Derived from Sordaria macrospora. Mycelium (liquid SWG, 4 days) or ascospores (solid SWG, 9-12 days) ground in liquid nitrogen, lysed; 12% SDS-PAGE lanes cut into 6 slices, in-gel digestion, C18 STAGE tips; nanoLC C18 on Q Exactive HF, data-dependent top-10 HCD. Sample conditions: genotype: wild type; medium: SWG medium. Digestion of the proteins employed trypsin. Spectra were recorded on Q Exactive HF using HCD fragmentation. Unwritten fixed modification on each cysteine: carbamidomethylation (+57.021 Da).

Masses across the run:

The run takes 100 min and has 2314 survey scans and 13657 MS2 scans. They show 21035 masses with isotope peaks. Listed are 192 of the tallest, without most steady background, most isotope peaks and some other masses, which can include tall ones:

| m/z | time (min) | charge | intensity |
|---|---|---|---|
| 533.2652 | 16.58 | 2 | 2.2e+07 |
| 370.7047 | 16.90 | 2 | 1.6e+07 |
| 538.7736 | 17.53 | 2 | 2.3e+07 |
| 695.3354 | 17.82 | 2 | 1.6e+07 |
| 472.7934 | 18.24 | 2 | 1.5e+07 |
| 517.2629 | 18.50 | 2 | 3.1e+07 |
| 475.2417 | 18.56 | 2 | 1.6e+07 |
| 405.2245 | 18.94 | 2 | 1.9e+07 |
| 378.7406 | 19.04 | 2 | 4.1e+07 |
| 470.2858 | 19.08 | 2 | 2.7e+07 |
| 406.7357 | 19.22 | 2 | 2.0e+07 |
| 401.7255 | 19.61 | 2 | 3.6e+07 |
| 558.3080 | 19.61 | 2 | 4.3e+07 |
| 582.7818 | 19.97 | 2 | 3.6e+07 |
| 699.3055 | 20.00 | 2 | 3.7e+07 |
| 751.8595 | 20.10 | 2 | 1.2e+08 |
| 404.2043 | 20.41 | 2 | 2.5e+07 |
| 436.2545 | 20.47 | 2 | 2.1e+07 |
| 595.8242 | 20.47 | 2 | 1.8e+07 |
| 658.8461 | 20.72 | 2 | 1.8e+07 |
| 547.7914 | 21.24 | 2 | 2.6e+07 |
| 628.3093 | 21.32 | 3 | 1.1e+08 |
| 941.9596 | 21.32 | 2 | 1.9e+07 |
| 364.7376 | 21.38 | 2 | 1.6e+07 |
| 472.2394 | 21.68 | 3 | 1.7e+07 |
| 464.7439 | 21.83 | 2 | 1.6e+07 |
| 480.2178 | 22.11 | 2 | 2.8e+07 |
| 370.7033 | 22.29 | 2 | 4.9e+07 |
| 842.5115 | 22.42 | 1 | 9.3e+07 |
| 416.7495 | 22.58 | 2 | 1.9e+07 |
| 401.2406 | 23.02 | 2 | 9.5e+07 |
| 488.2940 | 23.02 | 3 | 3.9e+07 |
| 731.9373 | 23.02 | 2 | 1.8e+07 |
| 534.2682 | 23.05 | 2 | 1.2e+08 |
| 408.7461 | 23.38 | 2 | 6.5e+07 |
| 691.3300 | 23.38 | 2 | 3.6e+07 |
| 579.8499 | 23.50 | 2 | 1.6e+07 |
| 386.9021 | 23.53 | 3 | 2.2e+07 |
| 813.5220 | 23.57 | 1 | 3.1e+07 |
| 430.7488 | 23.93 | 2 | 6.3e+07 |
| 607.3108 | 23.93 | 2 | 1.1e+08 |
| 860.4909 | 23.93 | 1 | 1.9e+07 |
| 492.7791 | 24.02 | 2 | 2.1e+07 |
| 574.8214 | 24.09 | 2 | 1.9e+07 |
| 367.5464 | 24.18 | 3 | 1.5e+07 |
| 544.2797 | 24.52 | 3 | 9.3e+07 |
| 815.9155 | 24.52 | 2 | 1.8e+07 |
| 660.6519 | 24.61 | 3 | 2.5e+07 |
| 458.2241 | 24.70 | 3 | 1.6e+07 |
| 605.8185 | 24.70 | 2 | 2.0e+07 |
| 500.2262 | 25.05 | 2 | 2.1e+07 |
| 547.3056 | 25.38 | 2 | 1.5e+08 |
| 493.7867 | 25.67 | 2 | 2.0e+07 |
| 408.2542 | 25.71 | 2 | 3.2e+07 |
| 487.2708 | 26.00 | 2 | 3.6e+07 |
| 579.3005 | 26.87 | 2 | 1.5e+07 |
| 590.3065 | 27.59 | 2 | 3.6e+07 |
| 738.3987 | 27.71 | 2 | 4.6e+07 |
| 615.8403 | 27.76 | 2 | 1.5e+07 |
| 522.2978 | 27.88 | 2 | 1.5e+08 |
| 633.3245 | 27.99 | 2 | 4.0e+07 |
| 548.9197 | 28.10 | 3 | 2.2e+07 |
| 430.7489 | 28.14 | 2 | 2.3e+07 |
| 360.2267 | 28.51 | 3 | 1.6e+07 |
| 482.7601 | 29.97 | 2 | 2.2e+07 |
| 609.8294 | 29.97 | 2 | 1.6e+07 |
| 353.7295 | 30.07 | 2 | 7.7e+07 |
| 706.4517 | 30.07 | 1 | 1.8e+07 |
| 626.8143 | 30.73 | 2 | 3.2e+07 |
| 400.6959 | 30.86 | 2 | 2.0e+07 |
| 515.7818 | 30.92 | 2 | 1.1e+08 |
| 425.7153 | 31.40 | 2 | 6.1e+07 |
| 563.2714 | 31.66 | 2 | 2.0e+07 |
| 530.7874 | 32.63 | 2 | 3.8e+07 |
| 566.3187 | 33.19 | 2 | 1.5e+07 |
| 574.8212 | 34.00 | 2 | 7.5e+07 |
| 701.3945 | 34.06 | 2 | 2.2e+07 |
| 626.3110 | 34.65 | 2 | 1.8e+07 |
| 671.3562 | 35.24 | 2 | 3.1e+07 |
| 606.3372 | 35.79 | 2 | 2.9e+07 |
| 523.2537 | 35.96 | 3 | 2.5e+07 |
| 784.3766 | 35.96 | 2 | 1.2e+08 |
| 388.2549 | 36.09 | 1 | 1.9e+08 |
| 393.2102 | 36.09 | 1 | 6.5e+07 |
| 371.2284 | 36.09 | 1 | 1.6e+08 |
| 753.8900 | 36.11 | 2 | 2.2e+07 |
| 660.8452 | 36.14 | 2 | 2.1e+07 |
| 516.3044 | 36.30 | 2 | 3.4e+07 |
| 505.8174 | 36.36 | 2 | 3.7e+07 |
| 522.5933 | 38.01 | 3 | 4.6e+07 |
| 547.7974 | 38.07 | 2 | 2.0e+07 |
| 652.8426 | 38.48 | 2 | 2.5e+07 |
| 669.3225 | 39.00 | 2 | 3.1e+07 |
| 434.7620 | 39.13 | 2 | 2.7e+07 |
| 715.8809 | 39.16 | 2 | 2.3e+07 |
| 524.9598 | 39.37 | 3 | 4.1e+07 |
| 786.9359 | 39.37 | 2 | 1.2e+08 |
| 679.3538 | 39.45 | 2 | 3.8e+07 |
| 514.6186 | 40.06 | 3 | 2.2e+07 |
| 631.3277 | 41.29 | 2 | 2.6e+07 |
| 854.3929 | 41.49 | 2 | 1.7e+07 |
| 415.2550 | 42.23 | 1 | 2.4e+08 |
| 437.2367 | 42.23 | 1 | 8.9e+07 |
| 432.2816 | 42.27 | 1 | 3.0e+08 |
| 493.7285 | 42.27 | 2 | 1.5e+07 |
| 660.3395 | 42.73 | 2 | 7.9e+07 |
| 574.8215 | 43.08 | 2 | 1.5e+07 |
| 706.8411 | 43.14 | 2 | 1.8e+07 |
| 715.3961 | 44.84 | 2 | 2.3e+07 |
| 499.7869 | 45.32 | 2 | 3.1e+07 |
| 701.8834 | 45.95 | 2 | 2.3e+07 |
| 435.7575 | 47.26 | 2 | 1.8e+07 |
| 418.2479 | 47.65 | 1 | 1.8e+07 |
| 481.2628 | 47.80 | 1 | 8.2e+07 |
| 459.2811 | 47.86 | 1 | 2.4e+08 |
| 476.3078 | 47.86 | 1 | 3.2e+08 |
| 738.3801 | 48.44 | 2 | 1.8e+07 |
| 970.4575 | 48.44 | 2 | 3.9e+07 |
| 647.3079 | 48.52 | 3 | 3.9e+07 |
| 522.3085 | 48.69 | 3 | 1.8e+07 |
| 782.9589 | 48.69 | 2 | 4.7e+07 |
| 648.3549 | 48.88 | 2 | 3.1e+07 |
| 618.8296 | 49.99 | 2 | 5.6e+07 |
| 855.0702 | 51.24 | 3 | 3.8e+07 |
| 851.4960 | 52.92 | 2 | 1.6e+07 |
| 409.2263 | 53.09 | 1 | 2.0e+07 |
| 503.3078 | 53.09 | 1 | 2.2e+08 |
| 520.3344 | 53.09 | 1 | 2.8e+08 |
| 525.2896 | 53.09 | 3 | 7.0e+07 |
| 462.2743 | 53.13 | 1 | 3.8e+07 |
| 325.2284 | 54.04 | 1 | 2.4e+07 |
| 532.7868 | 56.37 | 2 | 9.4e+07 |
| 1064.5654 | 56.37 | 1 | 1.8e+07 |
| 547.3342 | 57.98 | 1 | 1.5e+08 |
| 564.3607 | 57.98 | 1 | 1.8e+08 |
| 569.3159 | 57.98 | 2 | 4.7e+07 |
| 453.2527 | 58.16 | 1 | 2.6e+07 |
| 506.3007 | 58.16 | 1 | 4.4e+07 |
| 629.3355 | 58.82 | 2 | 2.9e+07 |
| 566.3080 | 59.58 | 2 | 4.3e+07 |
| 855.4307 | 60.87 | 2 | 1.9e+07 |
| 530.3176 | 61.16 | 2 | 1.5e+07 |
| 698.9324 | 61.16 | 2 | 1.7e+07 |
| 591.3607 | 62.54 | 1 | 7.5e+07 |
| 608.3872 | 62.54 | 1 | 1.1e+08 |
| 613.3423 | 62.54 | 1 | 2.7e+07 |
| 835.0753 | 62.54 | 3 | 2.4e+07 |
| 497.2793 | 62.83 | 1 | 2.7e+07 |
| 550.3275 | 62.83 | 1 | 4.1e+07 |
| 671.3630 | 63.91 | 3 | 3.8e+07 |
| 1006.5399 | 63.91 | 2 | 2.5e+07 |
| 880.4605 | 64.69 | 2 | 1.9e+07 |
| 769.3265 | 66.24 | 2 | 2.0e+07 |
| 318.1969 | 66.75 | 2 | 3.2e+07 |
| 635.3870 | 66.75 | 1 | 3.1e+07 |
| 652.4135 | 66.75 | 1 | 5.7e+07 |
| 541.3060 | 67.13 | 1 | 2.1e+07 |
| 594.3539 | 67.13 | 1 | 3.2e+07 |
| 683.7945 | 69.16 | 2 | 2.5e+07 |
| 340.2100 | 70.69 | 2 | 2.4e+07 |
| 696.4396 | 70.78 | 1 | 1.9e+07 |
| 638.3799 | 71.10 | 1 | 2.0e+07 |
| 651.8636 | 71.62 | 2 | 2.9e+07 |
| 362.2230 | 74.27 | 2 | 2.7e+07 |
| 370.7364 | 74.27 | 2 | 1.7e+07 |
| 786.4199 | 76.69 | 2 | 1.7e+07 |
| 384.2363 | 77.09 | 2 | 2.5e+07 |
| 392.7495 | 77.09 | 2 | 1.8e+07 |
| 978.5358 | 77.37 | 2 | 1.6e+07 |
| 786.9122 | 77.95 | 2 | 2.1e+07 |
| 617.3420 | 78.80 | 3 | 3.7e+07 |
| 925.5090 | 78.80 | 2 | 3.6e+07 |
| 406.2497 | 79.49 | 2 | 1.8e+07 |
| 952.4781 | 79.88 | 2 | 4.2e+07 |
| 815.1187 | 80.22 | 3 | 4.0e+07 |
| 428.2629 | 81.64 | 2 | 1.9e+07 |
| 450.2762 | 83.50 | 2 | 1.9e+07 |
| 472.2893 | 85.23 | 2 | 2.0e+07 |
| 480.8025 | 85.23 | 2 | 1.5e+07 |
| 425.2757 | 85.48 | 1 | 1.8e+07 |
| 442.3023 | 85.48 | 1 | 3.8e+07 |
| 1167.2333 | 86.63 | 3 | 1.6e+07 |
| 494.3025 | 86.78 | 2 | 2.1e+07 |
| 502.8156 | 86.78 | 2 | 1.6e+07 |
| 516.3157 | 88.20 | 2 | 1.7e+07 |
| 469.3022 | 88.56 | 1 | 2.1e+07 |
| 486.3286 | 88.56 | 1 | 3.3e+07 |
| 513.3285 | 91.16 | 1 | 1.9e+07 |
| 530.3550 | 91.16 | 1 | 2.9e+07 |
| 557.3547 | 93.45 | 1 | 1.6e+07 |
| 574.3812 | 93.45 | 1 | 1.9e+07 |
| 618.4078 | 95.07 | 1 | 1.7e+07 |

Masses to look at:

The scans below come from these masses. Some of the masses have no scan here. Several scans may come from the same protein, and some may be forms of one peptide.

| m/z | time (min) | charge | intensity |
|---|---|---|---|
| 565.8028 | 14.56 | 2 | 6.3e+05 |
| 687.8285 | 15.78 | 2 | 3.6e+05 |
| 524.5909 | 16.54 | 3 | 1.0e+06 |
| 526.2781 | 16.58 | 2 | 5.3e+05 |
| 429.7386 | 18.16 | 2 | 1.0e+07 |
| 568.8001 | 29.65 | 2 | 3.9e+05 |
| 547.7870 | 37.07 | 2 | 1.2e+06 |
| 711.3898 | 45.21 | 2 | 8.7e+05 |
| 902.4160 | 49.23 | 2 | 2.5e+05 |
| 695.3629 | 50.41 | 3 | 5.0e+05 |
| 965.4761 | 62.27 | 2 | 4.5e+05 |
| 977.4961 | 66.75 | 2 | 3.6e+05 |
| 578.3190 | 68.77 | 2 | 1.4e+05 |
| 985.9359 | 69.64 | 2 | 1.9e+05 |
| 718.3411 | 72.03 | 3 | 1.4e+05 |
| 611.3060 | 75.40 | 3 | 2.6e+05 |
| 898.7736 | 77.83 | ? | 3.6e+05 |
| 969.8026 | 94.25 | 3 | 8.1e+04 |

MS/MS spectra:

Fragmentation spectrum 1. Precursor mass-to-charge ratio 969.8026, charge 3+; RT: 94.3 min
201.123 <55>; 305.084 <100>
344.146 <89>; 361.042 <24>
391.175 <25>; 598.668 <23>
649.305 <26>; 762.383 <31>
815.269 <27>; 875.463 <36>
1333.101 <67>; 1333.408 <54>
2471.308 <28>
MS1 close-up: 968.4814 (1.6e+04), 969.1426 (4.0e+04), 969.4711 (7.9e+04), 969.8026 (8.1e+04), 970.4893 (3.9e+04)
Ion assignments:
* 201.123 = a2
* 344.146 = b3
* 649.305 = y5
* 762.383 = y6
* 875.463 = y7
First choice: DLDVVELTQAVEAMGCGEILLNCIDK selected as M+2
ID confidence: outside chance
Also possible: DLDVVELTQ[+0.9840]AVEAMGCGEILLNCIDK selected as M+1 - outside chance
The 1 Da shift has two readings: isotope or deamidation.

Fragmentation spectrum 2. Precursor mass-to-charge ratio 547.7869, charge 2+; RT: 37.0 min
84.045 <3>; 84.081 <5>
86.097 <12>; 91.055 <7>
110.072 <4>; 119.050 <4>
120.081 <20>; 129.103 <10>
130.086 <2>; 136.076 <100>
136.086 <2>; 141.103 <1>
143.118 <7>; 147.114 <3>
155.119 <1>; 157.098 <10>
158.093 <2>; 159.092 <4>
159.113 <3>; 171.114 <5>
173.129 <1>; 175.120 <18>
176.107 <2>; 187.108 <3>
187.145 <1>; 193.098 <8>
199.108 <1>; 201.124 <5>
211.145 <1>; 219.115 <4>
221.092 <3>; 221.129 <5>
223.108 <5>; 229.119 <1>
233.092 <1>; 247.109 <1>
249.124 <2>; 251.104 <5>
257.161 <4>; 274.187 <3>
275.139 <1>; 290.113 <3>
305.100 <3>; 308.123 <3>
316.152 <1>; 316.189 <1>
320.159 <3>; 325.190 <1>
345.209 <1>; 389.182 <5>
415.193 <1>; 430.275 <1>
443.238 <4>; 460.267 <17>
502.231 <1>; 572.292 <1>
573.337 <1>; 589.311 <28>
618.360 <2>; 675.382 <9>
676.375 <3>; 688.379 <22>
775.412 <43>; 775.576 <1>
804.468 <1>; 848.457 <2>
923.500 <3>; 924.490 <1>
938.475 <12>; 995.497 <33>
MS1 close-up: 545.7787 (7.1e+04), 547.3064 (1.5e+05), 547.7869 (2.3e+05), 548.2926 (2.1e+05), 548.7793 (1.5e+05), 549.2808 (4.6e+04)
Ion assignments:
* 84.045 = E-H2O immonium
* 129.103 = a2
* 136.076 = Y immonium
* 157.098 = b2
* 158.093 = y1-NH3
* 159.092 = W immonium
* 159.113 = internal SV-CO
* 175.120 = y1
* 187.108 = internal SV
* 193.098 = internal GY-CO
* 201.124 = internal VE-CO
* 221.092 = internal GY
* 223.108 = internal YS-CO
* 229.119 = internal VE
* 233.092 = internal YS-H2O
* 251.104 = internal YS
* 257.161 = y2-NH3
* 274.187 = y2
* 290.113 = internal GYS-H2O
* 308.123 = internal GYS
* 316.152 = internal SVE
* 320.159 = b3
* 389.182 = b4-H2O
* 443.238 = y3-NH3
* 460.267 = y3
* 502.231 = internal SVEW
* 589.311 = y4
* 688.379 = y5
* 775.412 = y6
* 938.475 = y7
* 995.497 = y8
First choice: VGYSVEWVR
ID confidence: secure

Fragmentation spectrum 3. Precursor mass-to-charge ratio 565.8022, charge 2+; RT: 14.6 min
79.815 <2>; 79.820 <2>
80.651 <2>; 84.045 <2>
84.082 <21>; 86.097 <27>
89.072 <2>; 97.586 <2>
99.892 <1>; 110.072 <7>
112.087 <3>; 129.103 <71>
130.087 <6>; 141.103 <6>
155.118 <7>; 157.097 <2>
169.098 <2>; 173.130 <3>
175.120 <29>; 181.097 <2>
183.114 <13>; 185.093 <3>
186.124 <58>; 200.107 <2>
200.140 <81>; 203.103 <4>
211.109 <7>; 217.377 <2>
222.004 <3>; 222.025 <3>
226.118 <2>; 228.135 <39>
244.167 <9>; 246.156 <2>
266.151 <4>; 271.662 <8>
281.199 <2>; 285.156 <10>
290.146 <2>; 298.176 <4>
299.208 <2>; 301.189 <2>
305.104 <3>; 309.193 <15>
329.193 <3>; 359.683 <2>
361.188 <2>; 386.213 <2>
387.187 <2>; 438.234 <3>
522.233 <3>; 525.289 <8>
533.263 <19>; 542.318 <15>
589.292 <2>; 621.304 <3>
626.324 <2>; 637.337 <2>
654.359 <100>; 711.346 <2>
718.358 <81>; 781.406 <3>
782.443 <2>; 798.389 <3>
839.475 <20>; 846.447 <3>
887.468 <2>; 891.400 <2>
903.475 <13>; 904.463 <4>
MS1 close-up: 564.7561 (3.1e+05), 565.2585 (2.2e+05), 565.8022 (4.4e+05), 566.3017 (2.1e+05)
Ion assignments:
* 84.045 = E-H2O immonium
* 84.082 = K-NH3 immonium
* 86.097 = L/I immonium
* 112.087 = R-NH3 immonium
* 175.120 = y1
* 200.140 = a2
* 211.109 = b2-NH3
* 228.135 = b2
* 246.156 = y2
* 285.156 = b3
* 299.208 = internal LGK
* 329.193 = y3-CH4SO
* 359.683 = y6^2
* 522.233 = y4
* 621.304 = y5
* 654.359 = y6-CH4SO
* 718.358 = y6
* 839.475 = y8-CH4SO
* 846.447 = y7
* 903.475 = y8
First choice: NLGKPVEM[+15.9949]AR
ID confidence: secure

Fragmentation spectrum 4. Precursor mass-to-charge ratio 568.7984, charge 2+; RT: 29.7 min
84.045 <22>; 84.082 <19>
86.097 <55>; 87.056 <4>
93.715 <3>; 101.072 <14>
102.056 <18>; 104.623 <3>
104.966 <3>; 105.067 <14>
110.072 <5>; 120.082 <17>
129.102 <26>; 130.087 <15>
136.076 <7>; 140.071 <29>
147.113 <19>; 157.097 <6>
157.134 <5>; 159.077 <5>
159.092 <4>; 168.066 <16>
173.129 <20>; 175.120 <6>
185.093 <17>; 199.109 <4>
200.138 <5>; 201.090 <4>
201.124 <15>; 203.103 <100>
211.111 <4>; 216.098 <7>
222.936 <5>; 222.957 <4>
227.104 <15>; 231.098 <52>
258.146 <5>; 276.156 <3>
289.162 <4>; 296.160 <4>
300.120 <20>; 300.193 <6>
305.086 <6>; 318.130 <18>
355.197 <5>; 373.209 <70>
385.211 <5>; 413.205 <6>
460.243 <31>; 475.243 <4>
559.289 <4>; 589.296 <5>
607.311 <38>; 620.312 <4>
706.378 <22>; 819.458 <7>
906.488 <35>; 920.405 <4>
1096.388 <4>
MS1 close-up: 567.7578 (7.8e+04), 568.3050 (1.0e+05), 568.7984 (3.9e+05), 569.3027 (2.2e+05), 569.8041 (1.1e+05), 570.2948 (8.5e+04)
Ion assignments:
* 84.045 = E-H2O immonium
* 84.082 = K-NH3 immonium
* 86.097 = L/I immonium
* 102.056 = E immonium
* 120.082 = F immonium
* 129.102 = y1-H2O
* 130.087 = y1-NH3
* 147.113 = y1
* 157.097 = internal SP-CO
* 173.129 = internal SL-CO
* 185.093 = internal SP
* 199.109 = internal PE-CO
* 201.124 = internal SL
* 203.103 = a2
* 227.104 = internal PE
* 231.098 = b2
* 258.146 = y2-H2O
* 276.156 = y2
* 300.120 = b3-H2O
* 300.193 = internal SLV
* 318.130 = b3
* 355.197 = y3-H2O
* 373.209 = y3
* 413.205 = b4-H2O
* 460.243 = y4
* 589.296 = y5-H2O
* 607.311 = y5
* 706.378 = y6
* 819.458 = y7
* 906.488 = y8
First choice: TESLVFSPEK
ID confidence: secure

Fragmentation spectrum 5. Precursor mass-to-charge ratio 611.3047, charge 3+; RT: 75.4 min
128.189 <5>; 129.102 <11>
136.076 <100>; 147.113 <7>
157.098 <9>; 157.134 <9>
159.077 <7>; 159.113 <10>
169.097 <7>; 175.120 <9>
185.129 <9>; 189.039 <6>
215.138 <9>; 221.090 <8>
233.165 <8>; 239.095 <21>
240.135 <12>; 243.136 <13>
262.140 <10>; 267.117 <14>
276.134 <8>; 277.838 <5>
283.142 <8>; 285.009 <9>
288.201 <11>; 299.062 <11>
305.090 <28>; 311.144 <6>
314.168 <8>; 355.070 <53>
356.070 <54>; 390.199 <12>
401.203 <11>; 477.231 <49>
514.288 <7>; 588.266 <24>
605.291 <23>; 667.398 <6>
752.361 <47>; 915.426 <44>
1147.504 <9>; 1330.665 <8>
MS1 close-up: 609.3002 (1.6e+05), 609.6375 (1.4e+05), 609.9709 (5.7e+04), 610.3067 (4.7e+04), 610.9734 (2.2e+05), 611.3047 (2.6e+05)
Ion assignments:
* 129.102 = y1-H2O
* 136.076 = Y immonium
* 147.113 = y1
* 157.134 = internal AL-CO
* 159.077 = internal SA
* 159.113 = a2
* 169.097 = b2-H2O
* 185.129 = internal AL
* 215.138 = internal LE-CO
* 240.135 = b3-H2O
* 243.136 = internal LE
* 262.140 = y2
* 276.134 = internal FQ
* 390.199 = y4
* 401.203 = internal SALE
* 477.231 = y5
* 588.266 = y6-NH3
* 605.291 = y6
* 752.361 = y7
* 915.426 = y8
* 1147.504 = y10
First choice: VSALEIATMYFQSGADK selected as M+1
ID confidence: secure

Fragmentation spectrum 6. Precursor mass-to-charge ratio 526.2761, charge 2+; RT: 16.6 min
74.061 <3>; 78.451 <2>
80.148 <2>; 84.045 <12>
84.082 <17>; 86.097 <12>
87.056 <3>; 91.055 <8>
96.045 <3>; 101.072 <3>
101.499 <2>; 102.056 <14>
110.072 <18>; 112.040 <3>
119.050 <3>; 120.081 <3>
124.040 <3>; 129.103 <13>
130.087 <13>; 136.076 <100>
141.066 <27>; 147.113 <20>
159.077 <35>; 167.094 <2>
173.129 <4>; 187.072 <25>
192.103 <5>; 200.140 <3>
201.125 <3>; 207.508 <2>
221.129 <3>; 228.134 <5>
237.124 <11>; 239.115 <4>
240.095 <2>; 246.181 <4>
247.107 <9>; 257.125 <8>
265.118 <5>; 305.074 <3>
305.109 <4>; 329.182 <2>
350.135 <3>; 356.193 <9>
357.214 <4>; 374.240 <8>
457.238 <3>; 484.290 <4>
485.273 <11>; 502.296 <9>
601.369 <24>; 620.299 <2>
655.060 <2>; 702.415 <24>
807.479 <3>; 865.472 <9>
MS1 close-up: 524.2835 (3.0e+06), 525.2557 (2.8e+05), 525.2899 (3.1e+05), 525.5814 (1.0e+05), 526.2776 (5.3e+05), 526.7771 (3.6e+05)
Ion assignments:
* 74.061 = T immonium
* 84.045 = E-H2O immonium
* 84.082 = K-NH3 immonium
* 101.072 = Q immonium
* 102.056 = E immonium
* 129.103 = y1-H2O
* 130.087 = y1-NH3
* 136.076 = Y immonium
* 147.113 = y1
* 159.077 = a2
* 173.129 = internal TV-CO
* 187.072 = b2
* 200.140 = internal VQ-CO
* 201.125 = internal TV
* 228.134 = internal VQ
* 237.124 = internal YT-CO
* 246.181 = y2
* 247.107 = internal YT-H2O
* 257.125 = internal QQ
* 265.118 = internal YT
* 329.182 = internal TVQ
* 350.135 = b3
* 356.193 = internal VQQ
* 357.214 = y3-NH3
* 374.240 = y3
* 457.238 = internal TVQQ
* 484.290 = y4-H2O
* 485.273 = y4-NH3
* 502.296 = y4
* 601.369 = y5
* 702.415 = y6
* 865.472 = y7
First choice: GEYTVQQVK
ID confidence: secure

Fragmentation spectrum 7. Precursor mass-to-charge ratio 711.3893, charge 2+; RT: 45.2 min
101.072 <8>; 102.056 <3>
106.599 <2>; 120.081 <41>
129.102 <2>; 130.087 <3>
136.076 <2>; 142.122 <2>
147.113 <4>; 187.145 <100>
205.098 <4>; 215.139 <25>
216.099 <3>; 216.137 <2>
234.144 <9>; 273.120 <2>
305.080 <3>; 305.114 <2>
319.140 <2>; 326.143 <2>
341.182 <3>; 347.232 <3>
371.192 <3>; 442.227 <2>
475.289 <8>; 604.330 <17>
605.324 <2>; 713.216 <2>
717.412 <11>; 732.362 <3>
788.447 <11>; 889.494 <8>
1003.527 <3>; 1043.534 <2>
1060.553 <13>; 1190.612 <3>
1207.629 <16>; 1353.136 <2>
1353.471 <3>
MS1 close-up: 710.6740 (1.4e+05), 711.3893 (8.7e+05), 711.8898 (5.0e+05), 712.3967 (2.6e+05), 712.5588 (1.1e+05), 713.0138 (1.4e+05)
Ion assignments:
* 101.072 = Q immonium
* 102.056 = E immonium
* 120.081 = F immonium
* 129.102 = y1-H2O
* 130.087 = y1-NH3
* 147.113 = y1
* 187.145 = a2
* 205.098 = internal FG
* 215.139 = b2
* 216.099 = internal NT
* 216.137 = y2-H2O
* 234.144 = y2
* 273.120 = internal GNT
* 319.140 = internal FGN
* 347.232 = y3
* 371.192 = internal IEQ
* 442.227 = internal AIEQ
* 475.289 = y4
* 604.330 = y5
* 717.412 = y6
* 788.447 = y7
* 889.494 = y8
* 1003.527 = y9
* 1043.534 = y10-NH3
* 1060.553 = y10
* 1190.612 = y11-NH3
* 1207.629 = y11
First choice: TLFGNTAIEQISK
ID confidence: secure

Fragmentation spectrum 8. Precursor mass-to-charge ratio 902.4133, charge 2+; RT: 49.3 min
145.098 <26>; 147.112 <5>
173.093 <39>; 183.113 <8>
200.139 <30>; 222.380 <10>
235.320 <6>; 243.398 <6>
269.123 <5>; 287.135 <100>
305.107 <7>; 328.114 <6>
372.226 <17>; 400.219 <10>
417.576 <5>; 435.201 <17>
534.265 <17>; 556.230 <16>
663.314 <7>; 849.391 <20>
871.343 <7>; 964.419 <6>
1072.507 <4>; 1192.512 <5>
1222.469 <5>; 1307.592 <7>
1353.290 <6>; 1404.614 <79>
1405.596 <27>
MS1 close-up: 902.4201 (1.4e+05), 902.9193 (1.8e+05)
Ion assignments:
* 145.098 = a2
* 147.112 = y1
* 173.093 = b2
* 269.123 = b3-H2O
* 287.135 = b3
* 328.114 = internal PDD
* 372.226 = a4
* 400.219 = b4
* 435.201 = y3
* 534.265 = y4
* 663.314 = y5
* 849.391 = y6
* 964.419 = y7
* 1192.512 = y9
* 1404.614 = y11
First choice: TANIPDDIDWEVCQK
ID confidence: secure

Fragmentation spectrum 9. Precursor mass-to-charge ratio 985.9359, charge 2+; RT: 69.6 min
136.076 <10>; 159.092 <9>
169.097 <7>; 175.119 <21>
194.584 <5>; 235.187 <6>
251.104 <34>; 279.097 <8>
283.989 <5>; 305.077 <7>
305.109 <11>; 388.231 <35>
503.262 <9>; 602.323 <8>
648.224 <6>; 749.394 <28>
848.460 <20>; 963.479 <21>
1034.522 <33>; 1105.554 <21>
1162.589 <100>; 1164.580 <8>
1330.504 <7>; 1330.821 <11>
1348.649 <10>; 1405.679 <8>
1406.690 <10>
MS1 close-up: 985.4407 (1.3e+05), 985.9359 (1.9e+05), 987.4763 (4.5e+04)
Ion assignments:
* 136.076 = Y immonium
* 159.092 = W immonium
* 175.119 = y1
* 251.104 = a2
* 279.097 = b2
* 388.231 = y3
* 503.262 = y4
* 602.323 = y5
* 749.394 = y6
* 848.460 = y7
* 963.479 = y8
* 1034.522 = y9
* 1105.554 = y10
* 1162.589 = y11
* 1348.649 = y12
* 1405.679 = y13
* 1406.690 = y13 13C
First choice: DYGN[+0.9840]DGWGAADVFVDNVR
ID confidence: uncertain
Also possible: DYGNDGWGAADVFVDNVR selected as M+1 - uncertain
The 1 Da shift has two readings: isotope or deamidation.

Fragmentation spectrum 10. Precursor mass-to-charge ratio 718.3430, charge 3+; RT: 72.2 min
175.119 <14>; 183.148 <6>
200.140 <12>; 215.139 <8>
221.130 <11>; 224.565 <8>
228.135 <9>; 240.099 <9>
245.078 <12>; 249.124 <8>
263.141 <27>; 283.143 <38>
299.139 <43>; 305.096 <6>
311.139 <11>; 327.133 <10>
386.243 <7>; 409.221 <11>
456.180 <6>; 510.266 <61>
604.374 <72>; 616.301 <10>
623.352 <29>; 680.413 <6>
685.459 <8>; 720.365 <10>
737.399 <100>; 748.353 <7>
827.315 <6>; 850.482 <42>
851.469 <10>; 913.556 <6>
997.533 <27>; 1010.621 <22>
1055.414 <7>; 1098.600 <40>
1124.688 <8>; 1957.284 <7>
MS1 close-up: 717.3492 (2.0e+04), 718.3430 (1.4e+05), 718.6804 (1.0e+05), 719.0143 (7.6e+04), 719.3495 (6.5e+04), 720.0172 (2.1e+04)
Ion assignments:
* 175.119 = y1
* 200.140 = internal LN-CO
* 215.139 = internal IT
* 221.130 = internal TF-CO
* 228.135 = internal LN
* 245.078 = internal DE
* 249.124 = internal TF
* 299.139 = a2
* 327.133 = b2
* 409.221 = y3
* 456.180 = b3
* 510.266 = y4
* 623.352 = y5
* 720.365 = y6-NH3
* 737.399 = y6
* 827.315 = b7
* 850.482 = y7
* 997.533 = y8
* 1055.414 = b9
* 1098.600 = y9
First choice: YYEQGADEVTFLNITSFR
ID confidence: secure

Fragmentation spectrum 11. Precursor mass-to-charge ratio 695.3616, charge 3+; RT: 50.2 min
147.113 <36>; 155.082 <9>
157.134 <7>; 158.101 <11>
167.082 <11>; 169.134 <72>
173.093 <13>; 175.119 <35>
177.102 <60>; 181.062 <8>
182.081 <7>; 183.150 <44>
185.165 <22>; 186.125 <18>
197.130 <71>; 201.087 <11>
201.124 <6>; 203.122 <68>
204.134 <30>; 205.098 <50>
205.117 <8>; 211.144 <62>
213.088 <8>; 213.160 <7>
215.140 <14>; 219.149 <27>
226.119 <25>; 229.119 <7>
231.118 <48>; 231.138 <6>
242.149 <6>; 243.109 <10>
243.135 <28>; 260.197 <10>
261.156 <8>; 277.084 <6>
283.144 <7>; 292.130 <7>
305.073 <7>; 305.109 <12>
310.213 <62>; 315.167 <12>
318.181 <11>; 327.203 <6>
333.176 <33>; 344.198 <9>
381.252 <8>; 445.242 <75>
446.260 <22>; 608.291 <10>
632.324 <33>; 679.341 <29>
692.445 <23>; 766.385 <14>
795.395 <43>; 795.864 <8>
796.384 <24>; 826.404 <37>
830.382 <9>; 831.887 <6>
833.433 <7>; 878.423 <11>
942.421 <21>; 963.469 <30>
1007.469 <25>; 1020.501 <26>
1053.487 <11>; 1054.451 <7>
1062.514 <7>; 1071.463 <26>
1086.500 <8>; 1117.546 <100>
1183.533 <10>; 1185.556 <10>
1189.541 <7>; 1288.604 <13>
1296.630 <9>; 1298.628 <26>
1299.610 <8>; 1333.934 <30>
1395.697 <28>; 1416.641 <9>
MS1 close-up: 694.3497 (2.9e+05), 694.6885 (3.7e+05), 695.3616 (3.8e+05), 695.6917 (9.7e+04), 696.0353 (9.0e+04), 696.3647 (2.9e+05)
Ion assignments:
* 175.119 = y1
* 183.150 = a2
* 211.144 = b2
* 243.109 = internal AGN
* 310.213 = b3
* 381.252 = internal PVIA
* 679.341 = y5
* 795.864 = y15^2
* 826.404 = y6
* 963.469 = y7
* 1020.501 = y8
* 1117.546 = y9
* 1288.604 = y11
First choice: IPVIASSGAGNPGHFEEVFR
ID confidence: secure

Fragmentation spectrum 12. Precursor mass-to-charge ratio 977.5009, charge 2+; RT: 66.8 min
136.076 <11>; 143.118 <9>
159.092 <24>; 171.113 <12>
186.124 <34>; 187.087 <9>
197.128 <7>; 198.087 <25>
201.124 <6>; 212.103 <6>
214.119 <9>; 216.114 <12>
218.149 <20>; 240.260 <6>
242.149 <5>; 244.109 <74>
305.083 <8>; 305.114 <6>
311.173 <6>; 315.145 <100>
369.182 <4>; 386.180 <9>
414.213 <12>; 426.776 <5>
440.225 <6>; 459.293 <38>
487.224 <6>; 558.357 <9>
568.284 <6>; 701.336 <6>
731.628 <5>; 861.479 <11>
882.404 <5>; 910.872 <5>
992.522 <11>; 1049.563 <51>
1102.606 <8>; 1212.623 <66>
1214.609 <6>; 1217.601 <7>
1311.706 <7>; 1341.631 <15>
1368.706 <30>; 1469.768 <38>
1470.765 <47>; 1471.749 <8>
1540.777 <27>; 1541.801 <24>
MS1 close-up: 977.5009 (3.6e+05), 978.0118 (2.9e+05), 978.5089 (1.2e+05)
Ion assignments:
* 136.076 = Y immonium
* 143.118 = internal AV-CO
* 159.092 = W immonium
* 171.113 = internal AV
* 201.124 = y2-NH3
* 216.114 = a2
* 218.149 = y2
* 242.149 = internal AVA
* 244.109 = b2
* 315.145 = b3
* 414.213 = b4
* 459.293 = y5
* 558.357 = y6
* 568.284 = b6-H2O
* 992.522 = y10
* 1049.563 = y11
* 1212.623 = y12
* 1311.706 = y13
* 1368.706 = y14
* 1469.768 = y15
* 1470.765 = y15 13C
* 1540.777 = y16
First choice: GWAVATGVYGGETFVGAIAK
ID confidence: probable

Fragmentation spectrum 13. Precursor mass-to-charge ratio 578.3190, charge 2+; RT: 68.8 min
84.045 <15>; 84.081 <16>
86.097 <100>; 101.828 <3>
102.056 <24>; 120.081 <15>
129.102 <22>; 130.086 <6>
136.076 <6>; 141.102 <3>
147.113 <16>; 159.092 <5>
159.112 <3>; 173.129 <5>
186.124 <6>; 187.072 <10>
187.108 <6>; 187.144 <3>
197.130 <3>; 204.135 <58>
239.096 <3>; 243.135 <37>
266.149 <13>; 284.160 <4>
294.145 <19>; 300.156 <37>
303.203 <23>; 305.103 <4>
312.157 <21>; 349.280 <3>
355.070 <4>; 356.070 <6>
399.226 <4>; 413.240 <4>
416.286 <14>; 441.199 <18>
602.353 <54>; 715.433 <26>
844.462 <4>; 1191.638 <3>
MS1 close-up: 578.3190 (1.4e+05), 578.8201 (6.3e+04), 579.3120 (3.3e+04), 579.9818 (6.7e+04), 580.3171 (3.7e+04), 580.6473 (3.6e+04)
Ion assignments:
* 84.045 = a1
* 84.081 = K-NH3 immonium
* 86.097 = L/I immonium
* 102.056 = E immonium
* 129.102 = y1-H2O
* 130.086 = y1-NH3
* 147.113 = y1
* 186.124 = y2-H2O
* 187.072 = internal GE
* 187.108 = y2-NH3
* 204.135 = y2
* 243.135 = internal LE
* 284.160 = a3
* 294.145 = b3-H2O
* 300.156 = internal ELG
* 303.203 = y3
* 312.157 = b3
* 399.226 = internal GELV
* 413.240 = internal LELG
* 416.286 = y4
* 441.199 = b4
* 602.353 = y6
* 715.433 = y7
First choice: [-17.0265]-QSLELGELVGK
ID confidence: secure

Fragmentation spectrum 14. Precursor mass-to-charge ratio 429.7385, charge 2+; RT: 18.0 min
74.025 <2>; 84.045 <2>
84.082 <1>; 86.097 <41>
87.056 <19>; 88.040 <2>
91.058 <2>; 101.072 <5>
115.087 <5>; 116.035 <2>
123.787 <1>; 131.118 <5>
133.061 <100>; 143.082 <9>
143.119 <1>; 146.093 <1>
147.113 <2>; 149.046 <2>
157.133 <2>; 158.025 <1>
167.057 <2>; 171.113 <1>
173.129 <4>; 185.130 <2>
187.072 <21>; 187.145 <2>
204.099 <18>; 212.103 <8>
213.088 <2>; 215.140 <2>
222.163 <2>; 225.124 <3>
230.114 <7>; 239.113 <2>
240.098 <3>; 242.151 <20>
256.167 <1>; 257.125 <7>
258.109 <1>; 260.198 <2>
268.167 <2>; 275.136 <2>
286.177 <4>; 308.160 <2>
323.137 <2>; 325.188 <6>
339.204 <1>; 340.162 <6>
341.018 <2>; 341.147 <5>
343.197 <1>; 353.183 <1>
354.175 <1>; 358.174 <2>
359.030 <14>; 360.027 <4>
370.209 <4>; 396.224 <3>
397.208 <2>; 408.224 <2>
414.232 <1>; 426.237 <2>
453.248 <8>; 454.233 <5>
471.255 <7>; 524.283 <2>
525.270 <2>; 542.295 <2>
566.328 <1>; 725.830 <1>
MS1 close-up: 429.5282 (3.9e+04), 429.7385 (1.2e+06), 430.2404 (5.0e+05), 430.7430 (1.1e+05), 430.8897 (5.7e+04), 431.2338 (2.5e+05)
Ion assignments: -
First choice: none found

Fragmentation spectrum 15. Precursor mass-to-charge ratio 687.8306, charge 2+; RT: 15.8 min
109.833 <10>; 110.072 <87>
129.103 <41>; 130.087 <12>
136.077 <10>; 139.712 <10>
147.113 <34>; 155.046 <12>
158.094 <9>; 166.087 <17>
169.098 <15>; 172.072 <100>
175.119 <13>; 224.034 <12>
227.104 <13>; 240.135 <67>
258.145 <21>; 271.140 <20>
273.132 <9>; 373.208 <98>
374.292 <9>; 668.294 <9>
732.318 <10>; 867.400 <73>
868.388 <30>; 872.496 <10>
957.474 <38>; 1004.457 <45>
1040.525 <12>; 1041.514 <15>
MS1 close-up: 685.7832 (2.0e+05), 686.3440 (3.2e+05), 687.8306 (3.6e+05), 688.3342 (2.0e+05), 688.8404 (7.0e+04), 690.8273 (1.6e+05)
Ion assignments:
* 110.072 = H immonium
* 129.103 = y1-H2O
* 130.087 = y1-NH3
* 147.113 = y1
* 155.046 = b2-NH3
* 172.072 = b2
* 227.104 = internal PE
* 258.145 = y2-H2O
* 271.140 = b3
* 373.208 = y3
* 957.474 = y8
First choice: GNVM[+15.9949]ATQFHPEK
ID confidence: probable

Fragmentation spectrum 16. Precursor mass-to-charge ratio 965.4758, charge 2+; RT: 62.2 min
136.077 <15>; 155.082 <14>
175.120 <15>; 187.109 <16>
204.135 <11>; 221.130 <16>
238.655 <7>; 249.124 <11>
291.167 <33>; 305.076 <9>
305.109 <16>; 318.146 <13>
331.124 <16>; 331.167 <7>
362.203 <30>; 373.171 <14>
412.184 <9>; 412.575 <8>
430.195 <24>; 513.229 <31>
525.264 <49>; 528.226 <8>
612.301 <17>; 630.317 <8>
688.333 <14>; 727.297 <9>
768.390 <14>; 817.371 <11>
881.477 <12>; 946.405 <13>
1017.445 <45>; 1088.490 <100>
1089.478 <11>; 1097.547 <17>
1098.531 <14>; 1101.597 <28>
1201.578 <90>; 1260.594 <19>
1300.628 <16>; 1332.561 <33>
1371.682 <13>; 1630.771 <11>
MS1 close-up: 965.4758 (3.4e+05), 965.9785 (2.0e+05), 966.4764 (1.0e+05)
Ion assignments:
* 136.077 = Y immonium
* 187.109 = b2
* 204.135 = y2
* 291.167 = y3
* 331.124 = internal GSDA
* 362.203 = y4
* 373.171 = internal IGSD
* 525.264 = y5
* 612.301 = b7-H2O
* 630.317 = b7
* 688.333 = y6
* 817.371 = y7
* 946.405 = y8
* 1017.445 = y9
* 1088.490 = y10
* 1201.578 = y11
* 1300.628 = y12
* 1371.682 = y13
* 1630.771 = y16
First choice: VSIGSDAVIAAEEYYASGK
ID confidence: secure

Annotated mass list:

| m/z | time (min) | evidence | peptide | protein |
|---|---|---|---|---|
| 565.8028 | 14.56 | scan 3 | NLGKPVEM[+15.9949]AR | Imidazole glycerol phosphate synthase hisHF (A0A8S8ZRT9) |
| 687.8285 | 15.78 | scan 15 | GNVM[+15.9949]ATQFHPEK | Imidazole glycerol phosphate synthase hisHF (A0A8S8ZRT9) |
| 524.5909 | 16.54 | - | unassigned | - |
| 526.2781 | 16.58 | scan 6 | GEYTVQQVK | Imidazole glycerol phosphate synthase hisHF (A0A8S8ZRT9) |
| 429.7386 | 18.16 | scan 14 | unassigned | - |
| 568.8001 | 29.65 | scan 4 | TESLVFSPEK | GCN5-related N-acetyltransferase Rv2170-like domain-containing protein (A0A8S8ZWE4) |
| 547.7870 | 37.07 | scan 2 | VGYSVEWVR | Imidazole glycerol phosphate synthase hisHF (A0A8S8ZRT9) |
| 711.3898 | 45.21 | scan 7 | TLFGNTAIEQISK | Imidazole glycerol phosphate synthase hisHF (A0A8S8ZRT9) |
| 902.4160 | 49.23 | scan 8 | TANIPDDIDWEVCQK | GCN5-related N-acetyltransferase Rv2170-like domain-containing protein (A0A8S8ZWE4) |
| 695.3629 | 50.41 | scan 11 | IPVIASSGAGNPGHFEEVFR | Imidazole glycerol phosphate synthase hisHF (A0A8S8ZRT9) |
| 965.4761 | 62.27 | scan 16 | VSIGSDAVIAAEEYYASGK | Imidazole glycerol phosphate synthase hisHF (A0A8S8ZRT9) |
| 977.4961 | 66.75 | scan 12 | GWAVATGVYGGETFVGAIAK | Imidazole glycerol phosphate synthase hisHF (A0A8S8ZRT9) |
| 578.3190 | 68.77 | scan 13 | [-17.0265]-QSLELGELVGK | Carboxymethylenebutenolidase (A0A8S8ZN25) |
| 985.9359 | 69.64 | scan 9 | DYGN[+0.9840]DGWGAADVFVDNVR (uncertain) | GCN5-related N-acetyltransferase Rv2170-like domain-containing protein (A0A8S8ZWE4) |
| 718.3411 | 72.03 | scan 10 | YYEQGADEVTFLNITSFR | Imidazole glycerol phosphate synthase hisHF (A0A8S8ZRT9) |
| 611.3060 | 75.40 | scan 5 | VSALEIATMYFQSGADK selected as M+1 | Imidazole glycerol phosphate synthase hisHF (A0A8S8ZRT9) |
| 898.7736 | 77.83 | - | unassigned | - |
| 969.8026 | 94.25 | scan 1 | DLDVVELTQAVEAMGCGEILLNCIDK selected as M+2 (only a guess) | Imidazole glycerol phosphate synthase hisHF (A0A8S8ZRT9), if the peptide is right |

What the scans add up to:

- Scans 2, 3, 5, 6, 7, 10, 11, 12, 15 and 16: 10 peptides of Imidazole glycerol phosphate synthase hisHF (SMACR_06935, A0A8S8ZRT9). These scans cover residues 24-32, 161-192, 272-281, 283-300, 341-389, 491-510 and 526-534 of its 551 residues. Scan 1 may belong here too.
- Scans 4, 8 and 9: 3 peptides of GCN5-related N-acetyltransferase Rv2170-like domain-containing protein (SMACR_04822, A0A8S8ZWE4). These scans cover residues 91-105, 110-119 and 234-251 of its 281 residues.